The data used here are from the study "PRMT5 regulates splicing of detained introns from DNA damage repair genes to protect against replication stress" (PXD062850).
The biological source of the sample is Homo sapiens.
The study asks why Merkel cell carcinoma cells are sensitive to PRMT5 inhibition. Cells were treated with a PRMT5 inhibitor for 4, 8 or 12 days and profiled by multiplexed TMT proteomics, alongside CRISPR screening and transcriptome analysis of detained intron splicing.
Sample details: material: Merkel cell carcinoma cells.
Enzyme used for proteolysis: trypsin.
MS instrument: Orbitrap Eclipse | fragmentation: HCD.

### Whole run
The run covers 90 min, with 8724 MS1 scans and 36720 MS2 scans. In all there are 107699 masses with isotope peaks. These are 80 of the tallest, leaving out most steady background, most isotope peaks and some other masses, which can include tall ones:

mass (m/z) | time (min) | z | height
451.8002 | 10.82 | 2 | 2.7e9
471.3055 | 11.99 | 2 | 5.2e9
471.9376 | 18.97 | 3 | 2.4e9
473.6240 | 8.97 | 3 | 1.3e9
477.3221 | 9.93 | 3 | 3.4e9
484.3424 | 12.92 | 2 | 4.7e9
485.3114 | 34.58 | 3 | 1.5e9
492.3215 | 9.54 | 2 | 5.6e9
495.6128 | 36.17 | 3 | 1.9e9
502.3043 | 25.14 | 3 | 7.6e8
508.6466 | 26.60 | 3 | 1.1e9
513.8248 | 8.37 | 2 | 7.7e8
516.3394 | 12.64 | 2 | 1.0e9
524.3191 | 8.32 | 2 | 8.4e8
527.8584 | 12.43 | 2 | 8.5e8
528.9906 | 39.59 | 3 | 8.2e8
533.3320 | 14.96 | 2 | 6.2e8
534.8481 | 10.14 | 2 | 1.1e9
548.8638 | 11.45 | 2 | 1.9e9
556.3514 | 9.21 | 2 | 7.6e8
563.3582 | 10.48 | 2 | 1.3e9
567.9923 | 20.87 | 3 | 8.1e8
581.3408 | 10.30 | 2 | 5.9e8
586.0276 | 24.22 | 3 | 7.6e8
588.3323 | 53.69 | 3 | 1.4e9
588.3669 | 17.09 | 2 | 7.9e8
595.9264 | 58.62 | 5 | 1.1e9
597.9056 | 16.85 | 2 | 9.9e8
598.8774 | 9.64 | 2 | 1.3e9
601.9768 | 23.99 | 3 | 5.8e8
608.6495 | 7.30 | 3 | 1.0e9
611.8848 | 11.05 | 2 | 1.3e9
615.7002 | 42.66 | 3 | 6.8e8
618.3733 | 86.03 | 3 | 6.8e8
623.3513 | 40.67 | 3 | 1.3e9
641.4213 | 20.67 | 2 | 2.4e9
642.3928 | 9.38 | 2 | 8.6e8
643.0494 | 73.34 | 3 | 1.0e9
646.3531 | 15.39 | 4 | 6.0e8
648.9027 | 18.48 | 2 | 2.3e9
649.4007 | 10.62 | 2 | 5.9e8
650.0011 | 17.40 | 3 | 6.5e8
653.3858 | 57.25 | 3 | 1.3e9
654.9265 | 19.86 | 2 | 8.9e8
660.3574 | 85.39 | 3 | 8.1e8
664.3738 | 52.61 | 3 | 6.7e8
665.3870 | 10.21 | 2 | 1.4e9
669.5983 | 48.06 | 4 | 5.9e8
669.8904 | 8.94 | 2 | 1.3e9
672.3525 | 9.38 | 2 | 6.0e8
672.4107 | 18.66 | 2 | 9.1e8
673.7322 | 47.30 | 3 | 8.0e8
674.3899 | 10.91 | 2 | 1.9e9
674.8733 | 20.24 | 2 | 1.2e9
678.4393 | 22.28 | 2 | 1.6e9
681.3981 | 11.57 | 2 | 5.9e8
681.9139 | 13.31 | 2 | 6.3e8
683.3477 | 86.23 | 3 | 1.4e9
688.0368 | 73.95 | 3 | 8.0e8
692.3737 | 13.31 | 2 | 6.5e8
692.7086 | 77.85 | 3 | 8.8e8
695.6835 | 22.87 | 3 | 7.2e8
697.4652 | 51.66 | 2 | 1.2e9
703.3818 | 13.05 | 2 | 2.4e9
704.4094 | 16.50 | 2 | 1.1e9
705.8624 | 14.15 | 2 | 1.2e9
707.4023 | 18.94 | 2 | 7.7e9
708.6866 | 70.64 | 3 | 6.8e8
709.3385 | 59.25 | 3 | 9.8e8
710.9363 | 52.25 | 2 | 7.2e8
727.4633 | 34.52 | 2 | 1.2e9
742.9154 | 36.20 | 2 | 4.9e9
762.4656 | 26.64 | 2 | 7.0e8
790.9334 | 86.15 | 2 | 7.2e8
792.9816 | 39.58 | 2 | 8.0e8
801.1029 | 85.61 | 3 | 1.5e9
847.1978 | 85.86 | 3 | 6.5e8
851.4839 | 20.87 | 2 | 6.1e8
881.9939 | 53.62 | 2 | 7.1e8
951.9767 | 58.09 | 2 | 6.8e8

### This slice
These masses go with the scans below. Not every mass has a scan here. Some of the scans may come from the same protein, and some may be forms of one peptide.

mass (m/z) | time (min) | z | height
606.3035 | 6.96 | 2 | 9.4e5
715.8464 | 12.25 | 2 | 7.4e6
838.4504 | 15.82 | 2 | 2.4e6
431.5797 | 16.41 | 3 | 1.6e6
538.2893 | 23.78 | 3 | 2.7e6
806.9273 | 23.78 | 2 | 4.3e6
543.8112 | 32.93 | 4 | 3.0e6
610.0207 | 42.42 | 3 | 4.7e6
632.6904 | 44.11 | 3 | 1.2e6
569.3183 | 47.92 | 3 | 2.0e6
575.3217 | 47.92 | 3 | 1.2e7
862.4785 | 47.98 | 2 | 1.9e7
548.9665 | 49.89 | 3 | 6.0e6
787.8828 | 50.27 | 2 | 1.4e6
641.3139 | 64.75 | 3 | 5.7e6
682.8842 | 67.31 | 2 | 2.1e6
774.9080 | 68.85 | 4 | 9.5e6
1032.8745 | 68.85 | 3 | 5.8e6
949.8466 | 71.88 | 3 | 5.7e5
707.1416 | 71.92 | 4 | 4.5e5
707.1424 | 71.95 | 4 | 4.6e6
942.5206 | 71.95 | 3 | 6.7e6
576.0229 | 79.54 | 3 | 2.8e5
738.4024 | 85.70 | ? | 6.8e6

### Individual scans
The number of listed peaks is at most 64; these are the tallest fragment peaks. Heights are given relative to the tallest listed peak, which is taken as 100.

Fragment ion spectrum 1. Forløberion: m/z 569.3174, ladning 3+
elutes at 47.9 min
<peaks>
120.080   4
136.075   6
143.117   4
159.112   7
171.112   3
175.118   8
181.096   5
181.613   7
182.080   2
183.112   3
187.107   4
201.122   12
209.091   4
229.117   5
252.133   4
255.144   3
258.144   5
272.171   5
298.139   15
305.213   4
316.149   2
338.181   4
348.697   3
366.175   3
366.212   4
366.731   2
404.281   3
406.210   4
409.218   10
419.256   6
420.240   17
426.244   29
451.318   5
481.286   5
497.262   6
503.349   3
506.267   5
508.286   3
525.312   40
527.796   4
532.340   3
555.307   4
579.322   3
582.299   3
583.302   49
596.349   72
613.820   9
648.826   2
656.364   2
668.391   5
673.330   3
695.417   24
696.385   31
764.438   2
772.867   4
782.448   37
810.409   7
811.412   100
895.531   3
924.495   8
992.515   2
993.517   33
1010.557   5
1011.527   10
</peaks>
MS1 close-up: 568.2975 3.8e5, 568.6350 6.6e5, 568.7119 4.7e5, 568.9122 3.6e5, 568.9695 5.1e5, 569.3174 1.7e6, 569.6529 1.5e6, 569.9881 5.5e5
Possible identities:
#1 (tmtpro)-DYIDISVAVAT(-h2o)PR, 90%
Protein: Dihydrolipoyllysine-residue succinyltransferase component of 2-oxoglutarate dehydrogenase complex, mitochondrial (DLST, P36957)
Identified fragments:
mz,ion
175.12,y1
272.17,y2
426.24,y4
525.31,y5
596.35,y6
695.42,y7
782.45,y8
895.53,y9
1010.56,y10
420.24,b1
583.30,b2
696.39,b3
811.41,b4
924.50,b5
1011.53,b6
255.14,y2-NH3
338.18,y3-NH3
409.22,y4-NH3
508.29,y5-NH3
579.32,y6-NH3
764.44,y8-H2O
993.52,b6-H2O
555.31,a2
668.39,a3
143.12,internal VA-CO
159.11,internal SV-CO
171.11,internal VA
181.10,internal T(-h2o)P
183.11,internal IS-H2O
187.11,internal SV
201.12,internal IS
229.12,internal ID
252.13,internal AT(-h2o)P
258.14,internal SVA
298.14,internal DIS-H2O
316.15,internal DIS
136.08,Imm-Y
305.21,tag ion

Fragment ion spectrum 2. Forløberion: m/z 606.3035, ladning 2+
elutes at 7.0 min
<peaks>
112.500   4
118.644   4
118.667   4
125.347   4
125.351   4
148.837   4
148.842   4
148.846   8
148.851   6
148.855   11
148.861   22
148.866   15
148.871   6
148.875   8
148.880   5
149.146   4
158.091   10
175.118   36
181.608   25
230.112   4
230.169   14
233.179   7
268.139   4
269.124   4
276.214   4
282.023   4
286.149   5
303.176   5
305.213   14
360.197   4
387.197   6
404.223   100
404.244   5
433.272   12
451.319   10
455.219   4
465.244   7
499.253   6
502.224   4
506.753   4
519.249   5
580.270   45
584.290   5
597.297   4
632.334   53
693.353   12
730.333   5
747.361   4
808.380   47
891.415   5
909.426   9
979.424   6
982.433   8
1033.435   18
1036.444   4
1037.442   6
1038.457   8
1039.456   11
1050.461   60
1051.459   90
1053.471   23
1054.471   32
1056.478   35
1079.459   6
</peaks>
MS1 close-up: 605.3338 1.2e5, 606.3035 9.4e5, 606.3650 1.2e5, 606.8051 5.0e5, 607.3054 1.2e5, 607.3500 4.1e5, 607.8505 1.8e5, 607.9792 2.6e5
Possible identities:
#1 (tmtpro)-C(cam)DLDTQR, 99%
Protein: Ras-related protein Rab-39B (RAB39B, Q96DA2)
Identified fragments:
mz,ion
175.12,y1
303.18,y2
404.22,y3
519.25,y4
632.33,y5
747.36,y6
465.24,b1
580.27,b2
693.35,b3
808.38,b4
909.43,b5
158.09,y1-NH3
286.15,y2-NH3
387.20,y3-NH3
502.22,y4-NH3
730.33,y6-NH3
891.42,b5-H2O
597.30,precursor-H2O²⁺
305.21,tag ion

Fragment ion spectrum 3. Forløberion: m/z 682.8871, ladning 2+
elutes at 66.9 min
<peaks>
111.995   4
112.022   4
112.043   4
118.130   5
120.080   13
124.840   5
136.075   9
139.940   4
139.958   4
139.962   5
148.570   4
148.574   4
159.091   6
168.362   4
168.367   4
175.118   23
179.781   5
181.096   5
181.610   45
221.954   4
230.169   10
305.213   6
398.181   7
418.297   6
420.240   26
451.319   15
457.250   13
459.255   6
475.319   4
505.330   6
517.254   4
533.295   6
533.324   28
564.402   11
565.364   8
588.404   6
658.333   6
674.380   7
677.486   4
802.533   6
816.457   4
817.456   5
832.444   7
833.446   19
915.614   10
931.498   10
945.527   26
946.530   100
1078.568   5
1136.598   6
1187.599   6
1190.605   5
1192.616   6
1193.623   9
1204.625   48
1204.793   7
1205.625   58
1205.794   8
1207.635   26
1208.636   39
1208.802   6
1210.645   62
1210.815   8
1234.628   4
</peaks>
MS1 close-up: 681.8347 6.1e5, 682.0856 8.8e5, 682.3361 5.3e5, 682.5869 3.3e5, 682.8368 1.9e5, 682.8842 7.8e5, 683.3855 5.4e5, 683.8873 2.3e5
Possible identities:
#1 (tmtpro)-DLPWNFLR, 90%
Protein: Up-regulator of cell proliferation (URGCP, Q8TCY9)
Identified fragments:
mz,ion
175.12,y1
832.44,y6
945.53,y7
420.24,b1
533.32,b2
816.46,b4
505.33,a2
120.08,Imm-F
159.09,Imm-W
305.21,tag ion

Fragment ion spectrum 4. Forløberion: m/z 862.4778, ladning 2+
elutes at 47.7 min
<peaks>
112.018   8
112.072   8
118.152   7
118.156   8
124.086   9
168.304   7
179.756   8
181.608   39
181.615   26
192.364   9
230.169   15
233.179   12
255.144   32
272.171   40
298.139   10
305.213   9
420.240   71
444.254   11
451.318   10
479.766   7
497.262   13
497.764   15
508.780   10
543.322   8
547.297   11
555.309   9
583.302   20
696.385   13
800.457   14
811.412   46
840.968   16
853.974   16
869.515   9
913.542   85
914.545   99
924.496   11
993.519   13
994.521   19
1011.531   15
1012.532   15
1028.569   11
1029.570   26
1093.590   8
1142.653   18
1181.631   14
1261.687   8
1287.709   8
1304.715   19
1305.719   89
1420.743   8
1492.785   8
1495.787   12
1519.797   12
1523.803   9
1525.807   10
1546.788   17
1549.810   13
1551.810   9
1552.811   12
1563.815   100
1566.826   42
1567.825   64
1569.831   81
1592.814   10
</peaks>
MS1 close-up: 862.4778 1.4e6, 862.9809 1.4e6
Against scan 1, the neutral mass is about 18.01 Da heavier. Shared peaks include scan 1's b1, b2, b3, b4, b5, b6 and y2. Shifted by that mass: that scan's y4 to 444.25, y5 to 543.32, y8 to 800.46, y9 to 913.54, y10 to 1028.57.
Possible identities:
#1 (tmtpro)-DYIDISVAVATPR, 99%
Protein: Dihydrolipoyllysine-residue succinyltransferase component of 2-oxoglutarate dehydrogenase complex, mitochondrial (DLST, P36957)
Identified fragments:
mz,ion
272.17,y2
444.25,y4
543.32,y5
800.46,y8
913.54,y9
1028.57,y10
1304.72,y12
420.24,b1
583.30,b2
696.39,b3
811.41,b4
924.50,b5
1011.53,b6
1181.63,b8
255.14,y2-NH3
993.52,b6-H2O
555.31,a2
305.21,tag ion
914.55,y9+i
1012.53,b6+i

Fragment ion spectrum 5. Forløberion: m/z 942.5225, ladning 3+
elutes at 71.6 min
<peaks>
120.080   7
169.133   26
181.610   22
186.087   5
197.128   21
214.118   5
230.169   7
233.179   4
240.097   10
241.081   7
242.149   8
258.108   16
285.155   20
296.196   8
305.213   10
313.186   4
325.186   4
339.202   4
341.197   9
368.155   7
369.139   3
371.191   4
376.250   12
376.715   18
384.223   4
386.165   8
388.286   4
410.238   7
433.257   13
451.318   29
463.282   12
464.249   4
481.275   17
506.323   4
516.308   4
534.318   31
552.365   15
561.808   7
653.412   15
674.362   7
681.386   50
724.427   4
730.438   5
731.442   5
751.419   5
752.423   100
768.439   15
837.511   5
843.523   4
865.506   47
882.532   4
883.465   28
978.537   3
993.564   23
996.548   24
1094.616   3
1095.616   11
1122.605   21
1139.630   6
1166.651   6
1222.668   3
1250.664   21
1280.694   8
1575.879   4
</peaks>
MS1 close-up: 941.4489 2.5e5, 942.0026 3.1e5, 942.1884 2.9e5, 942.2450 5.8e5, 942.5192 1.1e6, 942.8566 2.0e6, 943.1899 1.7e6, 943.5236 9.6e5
Possible identities:
#1 (tmtpro)-ASAFALQEQPVVNAVIDDTTK(tmtpro), 99%
Protein: Dihydrolipoyllysine-residue succinyltransferase component of 2-oxoglutarate dehydrogenase complex, mitochondrial (DLST, P36957)
Identified fragments:
mz,ion
451.32,y1
552.37,y2
653.41,y3
768.44,y4
883.47,y5
996.55,y6
1095.62,y7
1166.65,y8
1280.69,y9
1575.88,y12
376.25,b1
463.28,b2
534.32,b3
681.39,b4
752.42,b5
865.51,b6
993.56,b7
1122.61,b8
1250.66,b9
751.42,y4-NH3
978.54,y6-H2O
516.31,b3-H2O
506.32,a3
724.43,a5
837.51,a6
1094.62,a8
1222.67,a9
169.13,internal PV-CO
186.09,internal NA
197.13,internal PV
214.12,internal VN
240.10,internal QE-H2O
242.15,internal LQ
258.11,internal QE
285.16,internal VNA
296.20,internal PVV
313.19,internal ALQ
325.19,internal QPV
368.16,internal QEQ-H2O
371.19,internal LQE
384.22,internal VVNA
386.17,internal QEQ
410.24,internal PVVN
481.28,internal PVVNA
120.08,Imm-F
305.21,tag ion

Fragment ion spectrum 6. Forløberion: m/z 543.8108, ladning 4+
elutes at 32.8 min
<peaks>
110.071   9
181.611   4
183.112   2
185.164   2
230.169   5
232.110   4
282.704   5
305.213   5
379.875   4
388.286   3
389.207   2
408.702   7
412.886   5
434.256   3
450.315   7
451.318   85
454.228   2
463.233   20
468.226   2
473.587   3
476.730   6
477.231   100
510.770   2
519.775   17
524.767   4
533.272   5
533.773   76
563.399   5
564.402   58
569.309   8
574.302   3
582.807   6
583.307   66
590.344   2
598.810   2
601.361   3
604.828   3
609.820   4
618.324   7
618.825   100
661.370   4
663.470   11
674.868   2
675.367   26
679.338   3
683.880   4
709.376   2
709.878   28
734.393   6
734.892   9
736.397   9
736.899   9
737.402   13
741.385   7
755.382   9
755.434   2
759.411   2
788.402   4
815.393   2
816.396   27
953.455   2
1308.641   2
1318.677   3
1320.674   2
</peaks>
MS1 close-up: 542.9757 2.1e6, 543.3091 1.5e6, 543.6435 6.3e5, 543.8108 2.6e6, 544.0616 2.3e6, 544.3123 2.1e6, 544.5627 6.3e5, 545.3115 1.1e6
Possible identities:
#1 (tmtpro)-EMGGHHIVALC(cam)VLK(tmtpro), 99%
Protein: Hypoxanthine-guanine phosphoribosyltransferase (HPRT1, P00492)
Identified fragments:
mz,ion
451.32,y1
564.40,y2
282.70,y2²⁺
663.47,y3
434.26,b1
679.34,b4
816.40,b5
408.70,b5²⁺
953.46,b6
477.23,b6²⁺
533.77,b7²⁺
583.31,b8²⁺
389.21,b8³⁺
618.83,b9²⁺
412.89,b9³⁺
675.37,b10²⁺
755.38,b11²⁺
468.23,b6-H2O²⁺
524.77,b7-H2O²⁺
574.30,b8-H2O²⁺
609.82,b9-H2O²⁺
788.40,a5
110.07,Imm-H
305.21,tag ion

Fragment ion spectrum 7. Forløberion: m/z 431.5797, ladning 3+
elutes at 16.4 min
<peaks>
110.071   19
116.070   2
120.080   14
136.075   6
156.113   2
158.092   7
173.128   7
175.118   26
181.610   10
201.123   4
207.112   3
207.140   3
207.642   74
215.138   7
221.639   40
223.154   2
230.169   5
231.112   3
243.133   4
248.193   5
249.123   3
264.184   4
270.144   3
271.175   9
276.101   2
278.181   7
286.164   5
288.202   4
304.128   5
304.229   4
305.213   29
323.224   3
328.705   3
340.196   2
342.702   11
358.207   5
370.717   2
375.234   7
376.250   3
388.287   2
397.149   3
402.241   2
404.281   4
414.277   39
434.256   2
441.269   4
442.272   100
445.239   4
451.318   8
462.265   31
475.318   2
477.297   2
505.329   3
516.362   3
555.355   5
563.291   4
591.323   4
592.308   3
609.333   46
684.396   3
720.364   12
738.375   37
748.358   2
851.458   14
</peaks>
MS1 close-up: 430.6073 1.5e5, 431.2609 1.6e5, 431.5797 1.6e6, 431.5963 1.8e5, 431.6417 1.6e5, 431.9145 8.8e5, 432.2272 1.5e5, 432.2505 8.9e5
Possible identities:
#1 (tmtpro)-HLEFSSLR, 99%
Protein: Histone acetyltransferase p300 (EP300, Q09472)
Identified fragments:
mz,ion
175.12,y1
288.20,y2
375.23,y3
462.27,y4
609.33,y5
738.38,y6
851.46,y7
442.27,b1
221.64,b1²⁺
555.36,b2
278.18,b2²⁺
684.40,b3
342.70,b3²⁺
158.09,y1-NH3
271.18,y2-NH3
358.21,y3-NH3
445.24,y4-NH3
591.32,y5-H2O
592.31,y5-NH3
720.36,y6-H2O
414.28,a1
173.13,internal SL-CO
201.12,internal SL
215.14,internal LE-CO
243.13,internal LE
110.07,Imm-H
120.08,Imm-F
305.21,tag ion

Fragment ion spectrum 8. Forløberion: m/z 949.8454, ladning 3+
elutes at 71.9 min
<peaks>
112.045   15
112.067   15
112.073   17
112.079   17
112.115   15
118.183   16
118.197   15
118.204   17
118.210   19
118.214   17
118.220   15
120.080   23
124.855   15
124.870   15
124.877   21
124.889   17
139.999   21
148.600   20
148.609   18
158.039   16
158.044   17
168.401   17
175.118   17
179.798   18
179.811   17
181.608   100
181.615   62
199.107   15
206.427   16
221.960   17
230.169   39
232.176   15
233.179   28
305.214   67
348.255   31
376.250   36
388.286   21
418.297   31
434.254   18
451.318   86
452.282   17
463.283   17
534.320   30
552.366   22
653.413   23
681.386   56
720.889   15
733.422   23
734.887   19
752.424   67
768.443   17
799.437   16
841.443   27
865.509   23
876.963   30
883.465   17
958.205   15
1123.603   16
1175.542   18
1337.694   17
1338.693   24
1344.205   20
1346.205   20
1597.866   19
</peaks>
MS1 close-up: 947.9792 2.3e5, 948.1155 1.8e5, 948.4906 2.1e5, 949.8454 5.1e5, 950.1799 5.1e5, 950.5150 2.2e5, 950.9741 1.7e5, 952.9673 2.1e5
Compared with scan 5, this peptide measures about 21.97 Da heavier. Recurring here: scan 5's b3, b4, b5, b6, y1, y2, y3 and y4. Moved by the same mass: that scan's y12 to 1597.87.
Possible identities:
#1 (tmtpro)-ASAFALQEQPVVNAVIDDTTK(tmtpro), carrying a sodium ion in place of a proton (+21.982 Da) at an undetermined site, 90%
Protein: Dihydrolipoyllysine-residue succinyltransferase component of 2-oxoglutarate dehydrogenase complex, mitochondrial (DLST, P36957)
Identified fragments:
mz,ion
451.32,y1
552.37,y2
653.41,y3
768.44,y4
1597.87,y12
799.44,y12²⁺
376.25,b1
463.28,b2
534.32,b3
681.39,b4
752.42,b5
865.51,b6
348.26,a1
120.08,Imm-F
305.21,tag ion

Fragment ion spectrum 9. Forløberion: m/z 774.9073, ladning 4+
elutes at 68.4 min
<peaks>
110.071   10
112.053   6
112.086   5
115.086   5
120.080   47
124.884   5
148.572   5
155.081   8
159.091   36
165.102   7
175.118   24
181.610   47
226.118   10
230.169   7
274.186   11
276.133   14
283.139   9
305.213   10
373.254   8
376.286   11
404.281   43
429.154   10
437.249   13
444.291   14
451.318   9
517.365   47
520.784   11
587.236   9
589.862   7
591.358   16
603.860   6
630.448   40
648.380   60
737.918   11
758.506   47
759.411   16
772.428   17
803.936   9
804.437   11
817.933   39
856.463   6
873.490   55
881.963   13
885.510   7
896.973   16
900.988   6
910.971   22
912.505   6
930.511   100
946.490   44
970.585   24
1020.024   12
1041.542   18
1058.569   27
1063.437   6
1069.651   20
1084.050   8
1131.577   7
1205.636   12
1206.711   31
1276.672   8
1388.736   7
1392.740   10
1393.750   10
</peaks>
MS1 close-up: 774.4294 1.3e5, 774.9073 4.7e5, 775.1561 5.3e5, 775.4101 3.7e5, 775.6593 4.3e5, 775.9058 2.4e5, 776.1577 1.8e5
Possible identities:
#1 (tmtpro)-VILQPDVHPGNC(cam)WAFQGPQGFAVVR, 99%
Protein: SUN domain-containing protein 2 (SUN2, Q9UH99)
Identified fragments:
mz,ion
175.12,y1
274.19,y2
373.25,y3
444.29,y4
591.36,y5
648.38,y6
873.49,y8
437.25,y8²⁺
930.51,y9
1058.57,y10
1205.64,y11
1276.67,y12
404.28,b1
517.37,b2
630.45,b3
758.51,b4
970.59,b6
1069.65,b7
1206.71,b8
603.86,b8²⁺
737.92,b11²⁺
817.93,b12²⁺
910.97,b13²⁺
946.49,b14²⁺
1020.02,b15²⁺
1084.05,b16²⁺
759.41,y7-NH3
856.46,y8-NH3
1041.54,y10-NH3
376.29,a1
155.08,internal PG
226.12,internal QP
276.13,internal FQ
283.14,internal QGP
429.15,internal PGNC(cam)
110.07,Imm-H
112.09,Imm-R-NH3
120.08,Imm-F
159.09,Imm-W
305.21,tag ion

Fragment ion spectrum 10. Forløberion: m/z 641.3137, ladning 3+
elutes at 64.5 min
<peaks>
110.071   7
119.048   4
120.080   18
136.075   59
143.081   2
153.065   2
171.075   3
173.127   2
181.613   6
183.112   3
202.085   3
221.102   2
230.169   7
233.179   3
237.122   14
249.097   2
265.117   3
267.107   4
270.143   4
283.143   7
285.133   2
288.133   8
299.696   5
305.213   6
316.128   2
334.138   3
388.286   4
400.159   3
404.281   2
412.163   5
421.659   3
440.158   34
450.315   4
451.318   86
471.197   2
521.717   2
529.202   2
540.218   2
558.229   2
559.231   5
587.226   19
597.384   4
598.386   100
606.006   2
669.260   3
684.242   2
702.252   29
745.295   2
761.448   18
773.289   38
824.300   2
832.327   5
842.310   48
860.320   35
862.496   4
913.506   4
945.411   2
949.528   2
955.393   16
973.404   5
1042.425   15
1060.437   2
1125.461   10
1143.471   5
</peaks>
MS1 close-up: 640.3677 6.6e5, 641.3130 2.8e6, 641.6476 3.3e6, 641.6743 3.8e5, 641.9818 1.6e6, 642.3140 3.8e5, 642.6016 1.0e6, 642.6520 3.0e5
Possible identities:
#1 (ac)-MEHFDASLSTYFK(tmtpro), 99%
Protein: Very long chain fatty acid elongase 5 (ELOVL5, Q9NYP7)
Identified fragments:
mz,ion
451.32,y1
598.39,y2
299.70,y2²⁺
761.45,y3
862.50,y4
949.53,y5
440.16,b3
587.23,b4
702.25,b5
773.29,b6
860.32,b7
973.40,b8
1060.44,b9
684.24,b5-H2O
842.31,b7-H2O
421.66,b7-H2O²⁺
955.39,b8-H2O
1042.43,b9-H2O
521.72,b9-H2O²⁺
1143.47,b10-H2O
412.16,a3
559.23,a4
745.30,a6
832.33,a7
945.41,a8
237.12,internal TY-CO
249.10,internal EH-H2O
265.12,internal TY
267.11,internal EH
285.13,internal HF
334.14,internal FDA
400.16,internal HFD
471.20,internal HFDA
529.20,internal EHFD
110.07,Imm-H
120.08,Imm-F
136.08,Imm-Y
305.21,tag ion

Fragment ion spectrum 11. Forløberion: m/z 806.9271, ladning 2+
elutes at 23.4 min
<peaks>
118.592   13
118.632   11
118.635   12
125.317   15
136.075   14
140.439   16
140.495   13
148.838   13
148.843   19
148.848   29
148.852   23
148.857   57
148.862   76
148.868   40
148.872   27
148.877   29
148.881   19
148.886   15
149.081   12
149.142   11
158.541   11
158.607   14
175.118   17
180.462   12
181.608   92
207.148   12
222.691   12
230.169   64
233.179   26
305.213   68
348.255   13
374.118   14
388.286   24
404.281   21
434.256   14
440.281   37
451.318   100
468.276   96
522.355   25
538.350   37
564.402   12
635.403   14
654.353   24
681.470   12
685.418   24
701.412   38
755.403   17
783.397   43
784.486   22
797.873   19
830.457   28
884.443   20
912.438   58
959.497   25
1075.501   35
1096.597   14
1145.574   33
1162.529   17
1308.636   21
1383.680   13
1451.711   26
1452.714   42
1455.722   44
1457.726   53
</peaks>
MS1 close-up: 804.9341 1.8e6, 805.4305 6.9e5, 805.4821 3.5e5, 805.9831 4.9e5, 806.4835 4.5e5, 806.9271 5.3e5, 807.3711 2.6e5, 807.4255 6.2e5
Possible identities:
#1 (tmtpro)-YWEEYSK(tmtpro), 99%
Protein: Cullin-2 (CUL2, Q13617)
Identified fragments:
mz,ion
451.32,y1
538.35,y2
701.41,y3
830.46,y4
959.50,y5
1145.57,y6
468.28,b1
654.35,b2
783.40,b3
912.44,b4
1075.50,b5
1162.53,b6
440.28,a1
755.40,a3
884.44,a4
136.08,Imm-Y
305.21,tag ion

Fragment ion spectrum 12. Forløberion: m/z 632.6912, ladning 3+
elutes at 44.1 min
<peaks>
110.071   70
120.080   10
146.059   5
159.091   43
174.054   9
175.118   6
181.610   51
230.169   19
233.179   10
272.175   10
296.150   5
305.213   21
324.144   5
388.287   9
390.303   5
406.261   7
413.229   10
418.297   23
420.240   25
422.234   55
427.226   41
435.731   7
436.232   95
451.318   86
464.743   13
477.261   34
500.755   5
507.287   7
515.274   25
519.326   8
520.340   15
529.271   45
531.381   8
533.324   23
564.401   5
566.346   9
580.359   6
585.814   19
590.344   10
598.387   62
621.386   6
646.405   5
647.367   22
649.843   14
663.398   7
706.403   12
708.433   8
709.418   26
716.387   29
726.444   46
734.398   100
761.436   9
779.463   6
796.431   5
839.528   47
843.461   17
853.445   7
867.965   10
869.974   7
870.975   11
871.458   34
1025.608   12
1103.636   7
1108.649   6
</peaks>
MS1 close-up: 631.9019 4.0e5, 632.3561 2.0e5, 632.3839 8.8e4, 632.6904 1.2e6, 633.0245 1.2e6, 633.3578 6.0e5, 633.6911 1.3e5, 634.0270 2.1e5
Possible identities:
#1 (tmtpro)-GDIGSHWLQFK(tmtpro), 98%
Protein: Up-regulator of cell proliferation (URGCP, Q8TCY9)
Identified fragments:
mz,ion
451.32,y1
598.39,y2
726.44,y3
839.53,y4
1025.61,y5
477.26,b2
590.34,b3
647.37,b4
734.40,b5
871.46,b6
436.23,b6²⁺
529.27,b7²⁺
585.81,b8²⁺
649.84,b9²⁺
708.43,y3-H2O
709.42,y3-NH3
716.39,b5-H2O
853.45,b6-H2O
427.23,b6-H2O²⁺
706.40,a5
843.46,a6
296.15,internal HW-CO
324.14,internal HW
110.07,Imm-H
120.08,Imm-F
159.09,Imm-W
305.21,tag ion

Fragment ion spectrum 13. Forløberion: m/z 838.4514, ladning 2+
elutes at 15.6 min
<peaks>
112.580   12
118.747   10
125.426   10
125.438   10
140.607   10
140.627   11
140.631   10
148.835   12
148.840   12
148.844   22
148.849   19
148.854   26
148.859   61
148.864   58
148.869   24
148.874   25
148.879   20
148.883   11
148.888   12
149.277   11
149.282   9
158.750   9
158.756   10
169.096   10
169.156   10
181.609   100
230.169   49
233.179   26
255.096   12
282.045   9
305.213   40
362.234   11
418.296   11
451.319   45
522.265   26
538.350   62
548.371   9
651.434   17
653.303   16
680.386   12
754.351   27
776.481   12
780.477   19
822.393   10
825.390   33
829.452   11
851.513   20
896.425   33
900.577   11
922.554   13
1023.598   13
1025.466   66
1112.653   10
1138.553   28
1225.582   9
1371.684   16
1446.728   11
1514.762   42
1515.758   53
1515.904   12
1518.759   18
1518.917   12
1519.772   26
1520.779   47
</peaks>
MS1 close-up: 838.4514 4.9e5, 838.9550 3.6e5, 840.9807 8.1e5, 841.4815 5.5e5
Possible identities:
#1 (tmtpro)-GC(cam)MTAAEISK(tmtpro), 99%
Protein: ADP-ribosylation factor-like protein 5B (ARL5B, Q96KC2)
Identified fragments:
mz,ion
451.32,y1
538.35,y2
651.43,y3
780.48,y4
851.51,y5
922.55,y6
1023.60,y7
362.23,b1
522.27,b2
653.30,b3
754.35,b4
825.39,b5
896.43,b6
1025.47,b7
1138.55,b8
1225.58,b9
829.45,precursor-H2O²⁺
305.21,tag ion

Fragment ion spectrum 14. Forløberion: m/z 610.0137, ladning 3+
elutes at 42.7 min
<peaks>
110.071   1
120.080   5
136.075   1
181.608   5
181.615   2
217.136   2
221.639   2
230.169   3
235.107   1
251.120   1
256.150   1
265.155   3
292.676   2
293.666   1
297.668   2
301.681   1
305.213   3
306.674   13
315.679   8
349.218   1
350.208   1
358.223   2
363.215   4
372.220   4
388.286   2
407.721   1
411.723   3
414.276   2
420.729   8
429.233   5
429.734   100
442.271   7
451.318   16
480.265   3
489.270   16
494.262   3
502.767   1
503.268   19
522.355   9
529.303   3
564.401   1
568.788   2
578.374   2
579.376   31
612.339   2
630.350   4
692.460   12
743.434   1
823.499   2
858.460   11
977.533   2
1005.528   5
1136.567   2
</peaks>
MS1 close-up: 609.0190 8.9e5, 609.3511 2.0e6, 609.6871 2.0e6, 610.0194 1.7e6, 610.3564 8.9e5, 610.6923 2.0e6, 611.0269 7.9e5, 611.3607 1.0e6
Possible identities:
#1 (tmtpro)-HSTLDFMLGAK(tmtpro), 99%
Protein: Spermine synthase (SMS, P52788)
Identified fragments:
mz,ion
451.32,y1
522.36,y2
579.38,y3
692.46,y4
823.50,y5
442.27,b1
221.64,b1²⁺
529.30,b2
265.16,b2²⁺
630.35,b3
315.68,b3²⁺
743.43,b4
372.22,b4²⁺
858.46,b5
429.73,b5²⁺
1005.53,b6
503.27,b6²⁺
1136.57,b7
568.79,b7²⁺
256.15,b2-H2O²⁺
612.34,b3-H2O
306.67,b3-H2O²⁺
363.22,b4-H2O²⁺
420.73,b5-H2O²⁺
494.26,b6-H2O²⁺
414.28,a1
977.53,a6
110.07,Imm-H
120.08,Imm-F
305.21,tag ion

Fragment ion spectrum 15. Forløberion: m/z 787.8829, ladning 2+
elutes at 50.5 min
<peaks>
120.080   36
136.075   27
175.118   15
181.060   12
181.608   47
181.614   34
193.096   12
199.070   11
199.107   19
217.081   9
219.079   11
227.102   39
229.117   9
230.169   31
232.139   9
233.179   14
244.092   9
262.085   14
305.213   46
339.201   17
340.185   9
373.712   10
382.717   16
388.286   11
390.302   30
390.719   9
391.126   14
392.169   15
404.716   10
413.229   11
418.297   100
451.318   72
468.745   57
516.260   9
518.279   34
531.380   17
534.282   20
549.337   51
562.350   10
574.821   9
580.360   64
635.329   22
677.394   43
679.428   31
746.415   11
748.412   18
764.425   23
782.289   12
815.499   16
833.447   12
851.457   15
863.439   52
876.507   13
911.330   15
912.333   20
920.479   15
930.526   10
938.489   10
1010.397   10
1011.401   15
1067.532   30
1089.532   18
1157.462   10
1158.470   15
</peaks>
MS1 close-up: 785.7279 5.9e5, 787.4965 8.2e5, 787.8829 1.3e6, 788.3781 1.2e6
Possible identities:
#1 (tmtpro)-LFVEC(cam)TEC(cam)GR, 99%
Protein: Histone acetyltransferase p300 (EP300, Q09472)
Identified fragments:
mz,ion
175.12,y1
232.14,y2
392.17,y3
782.29,y6
911.33,y7
1010.40,y8
1157.46,y9
418.30,b1
390.30,a1
120.08,Imm-F
305.21,tag ion

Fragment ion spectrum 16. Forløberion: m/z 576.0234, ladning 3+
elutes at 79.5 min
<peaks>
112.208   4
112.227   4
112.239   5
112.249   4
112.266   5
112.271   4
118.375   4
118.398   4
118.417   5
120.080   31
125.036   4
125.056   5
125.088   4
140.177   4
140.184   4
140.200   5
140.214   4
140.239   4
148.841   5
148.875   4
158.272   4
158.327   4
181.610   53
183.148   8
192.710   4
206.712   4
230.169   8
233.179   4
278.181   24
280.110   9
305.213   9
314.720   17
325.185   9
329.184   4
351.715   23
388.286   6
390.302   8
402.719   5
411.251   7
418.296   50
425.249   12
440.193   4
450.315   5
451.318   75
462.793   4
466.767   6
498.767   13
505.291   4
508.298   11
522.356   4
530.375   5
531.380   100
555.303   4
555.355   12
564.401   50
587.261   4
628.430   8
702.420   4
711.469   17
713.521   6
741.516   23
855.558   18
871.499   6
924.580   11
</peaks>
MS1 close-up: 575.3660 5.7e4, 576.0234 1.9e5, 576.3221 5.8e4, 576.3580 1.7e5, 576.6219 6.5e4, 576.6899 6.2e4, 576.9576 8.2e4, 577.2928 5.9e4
Possible identities:
#1 (tmtpro)-ILPINC(cam)FLK(tmtpro), 99%
Protein: Fanconi anemia group B protein (FANCB, Q8NB91)
Identified fragments:
mz,ion
451.32,y1
564.40,y2
711.47,y3
871.50,y4
418.30,b1
531.38,b2
628.43,b3
741.52,b4
855.56,b5
390.30,a1
713.52,a4
325.19,internal PIN
120.08,Imm-F
305.21,tag ion

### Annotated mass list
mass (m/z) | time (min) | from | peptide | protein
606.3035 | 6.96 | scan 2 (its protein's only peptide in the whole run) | (tmtpro)-C(cam)DLDTQR | RAB39B (rests on one peptide)
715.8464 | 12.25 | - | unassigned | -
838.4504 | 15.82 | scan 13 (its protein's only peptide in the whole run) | (tmtpro)-GC(cam)MTAAEISK(tmtpro) | ARL5B (rests on one peptide)
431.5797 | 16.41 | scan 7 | (tmtpro)-HLEFSSLR | EP300
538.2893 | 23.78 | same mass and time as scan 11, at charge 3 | (tmtpro)-YWEEYSK(tmtpro) | CUL2
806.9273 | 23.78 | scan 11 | (tmtpro)-YWEEYSK(tmtpro) | CUL2
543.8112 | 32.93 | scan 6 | (tmtpro)-EMGGHHIVALC(cam)VLK(tmtpro) | HPRT1
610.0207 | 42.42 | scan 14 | (tmtpro)-HSTLDFMLGAK(tmtpro) | SMS
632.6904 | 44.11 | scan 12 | (tmtpro)-GDIGSHWLQFK(tmtpro) | URGCP
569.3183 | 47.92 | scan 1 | (tmtpro)-DYIDISVAVAT(-h2o)PR | DLST
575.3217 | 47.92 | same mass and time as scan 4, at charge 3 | (tmtpro)-DYIDISVAVATPR | DLST
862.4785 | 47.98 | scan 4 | (tmtpro)-DYIDISVAVATPR | DLST
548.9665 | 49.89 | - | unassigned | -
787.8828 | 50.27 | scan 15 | (tmtpro)-LFVEC(cam)TEC(cam)GR | EP300
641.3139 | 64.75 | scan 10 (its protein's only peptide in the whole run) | (ac)-MEHFDASLSTYFK(tmtpro) | ELOVL5 (rests on one peptide)
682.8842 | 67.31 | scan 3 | (tmtpro)-DLPWNFLR | URGCP
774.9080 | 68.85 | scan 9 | (tmtpro)-VILQPDVHPGNC(cam)WAFQGPQGFAVVR | SUN2
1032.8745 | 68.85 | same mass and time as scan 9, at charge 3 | (tmtpro)-VILQPDVHPGNC(cam)WAFQGPQGFAVVR | SUN2
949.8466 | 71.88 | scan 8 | (tmtpro)-ASAFALQEQPVVNAVIDDTTK(tmtpro) with a sodium ion in place of a proton (+21.982 Da); the site is not settled | DLST
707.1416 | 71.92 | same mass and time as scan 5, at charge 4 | (tmtpro)-ASAFALQEQPVVNAVIDDTTK(tmtpro) | DLST
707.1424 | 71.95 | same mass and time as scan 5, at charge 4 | (tmtpro)-ASAFALQEQPVVNAVIDDTTK(tmtpro) | DLST
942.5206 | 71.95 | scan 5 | (tmtpro)-ASAFALQEQPVVNAVIDDTTK(tmtpro) | DLST
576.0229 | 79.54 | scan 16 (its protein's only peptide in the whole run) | (tmtpro)-ILPINC(cam)FLK(tmtpro) | FANCB (rests on one peptide)
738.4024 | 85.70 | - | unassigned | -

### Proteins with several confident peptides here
- Scans 1, 4, 5 and 8: 2 peptides of Dihydrolipoyllysine-residue succinyltransferase component of 2-oxoglutarate dehydrogenase complex, mitochondrial (DLST, P36957). These scans cover residues 287-307 and 313-325 of its 453 residues.
- Scans 3 and 12: 2 peptides of Up-regulator of cell proliferation (URGCP, Q8TCY9). These scans cover residues 113-120 and 339-349 of its 931 residues.
- Scans 7 and 15: 2 peptides of Histone acetyltransferase p300 (EP300, Q09472). These scans cover residues 1243-1252 and 1638-1645 of its 2414 residues.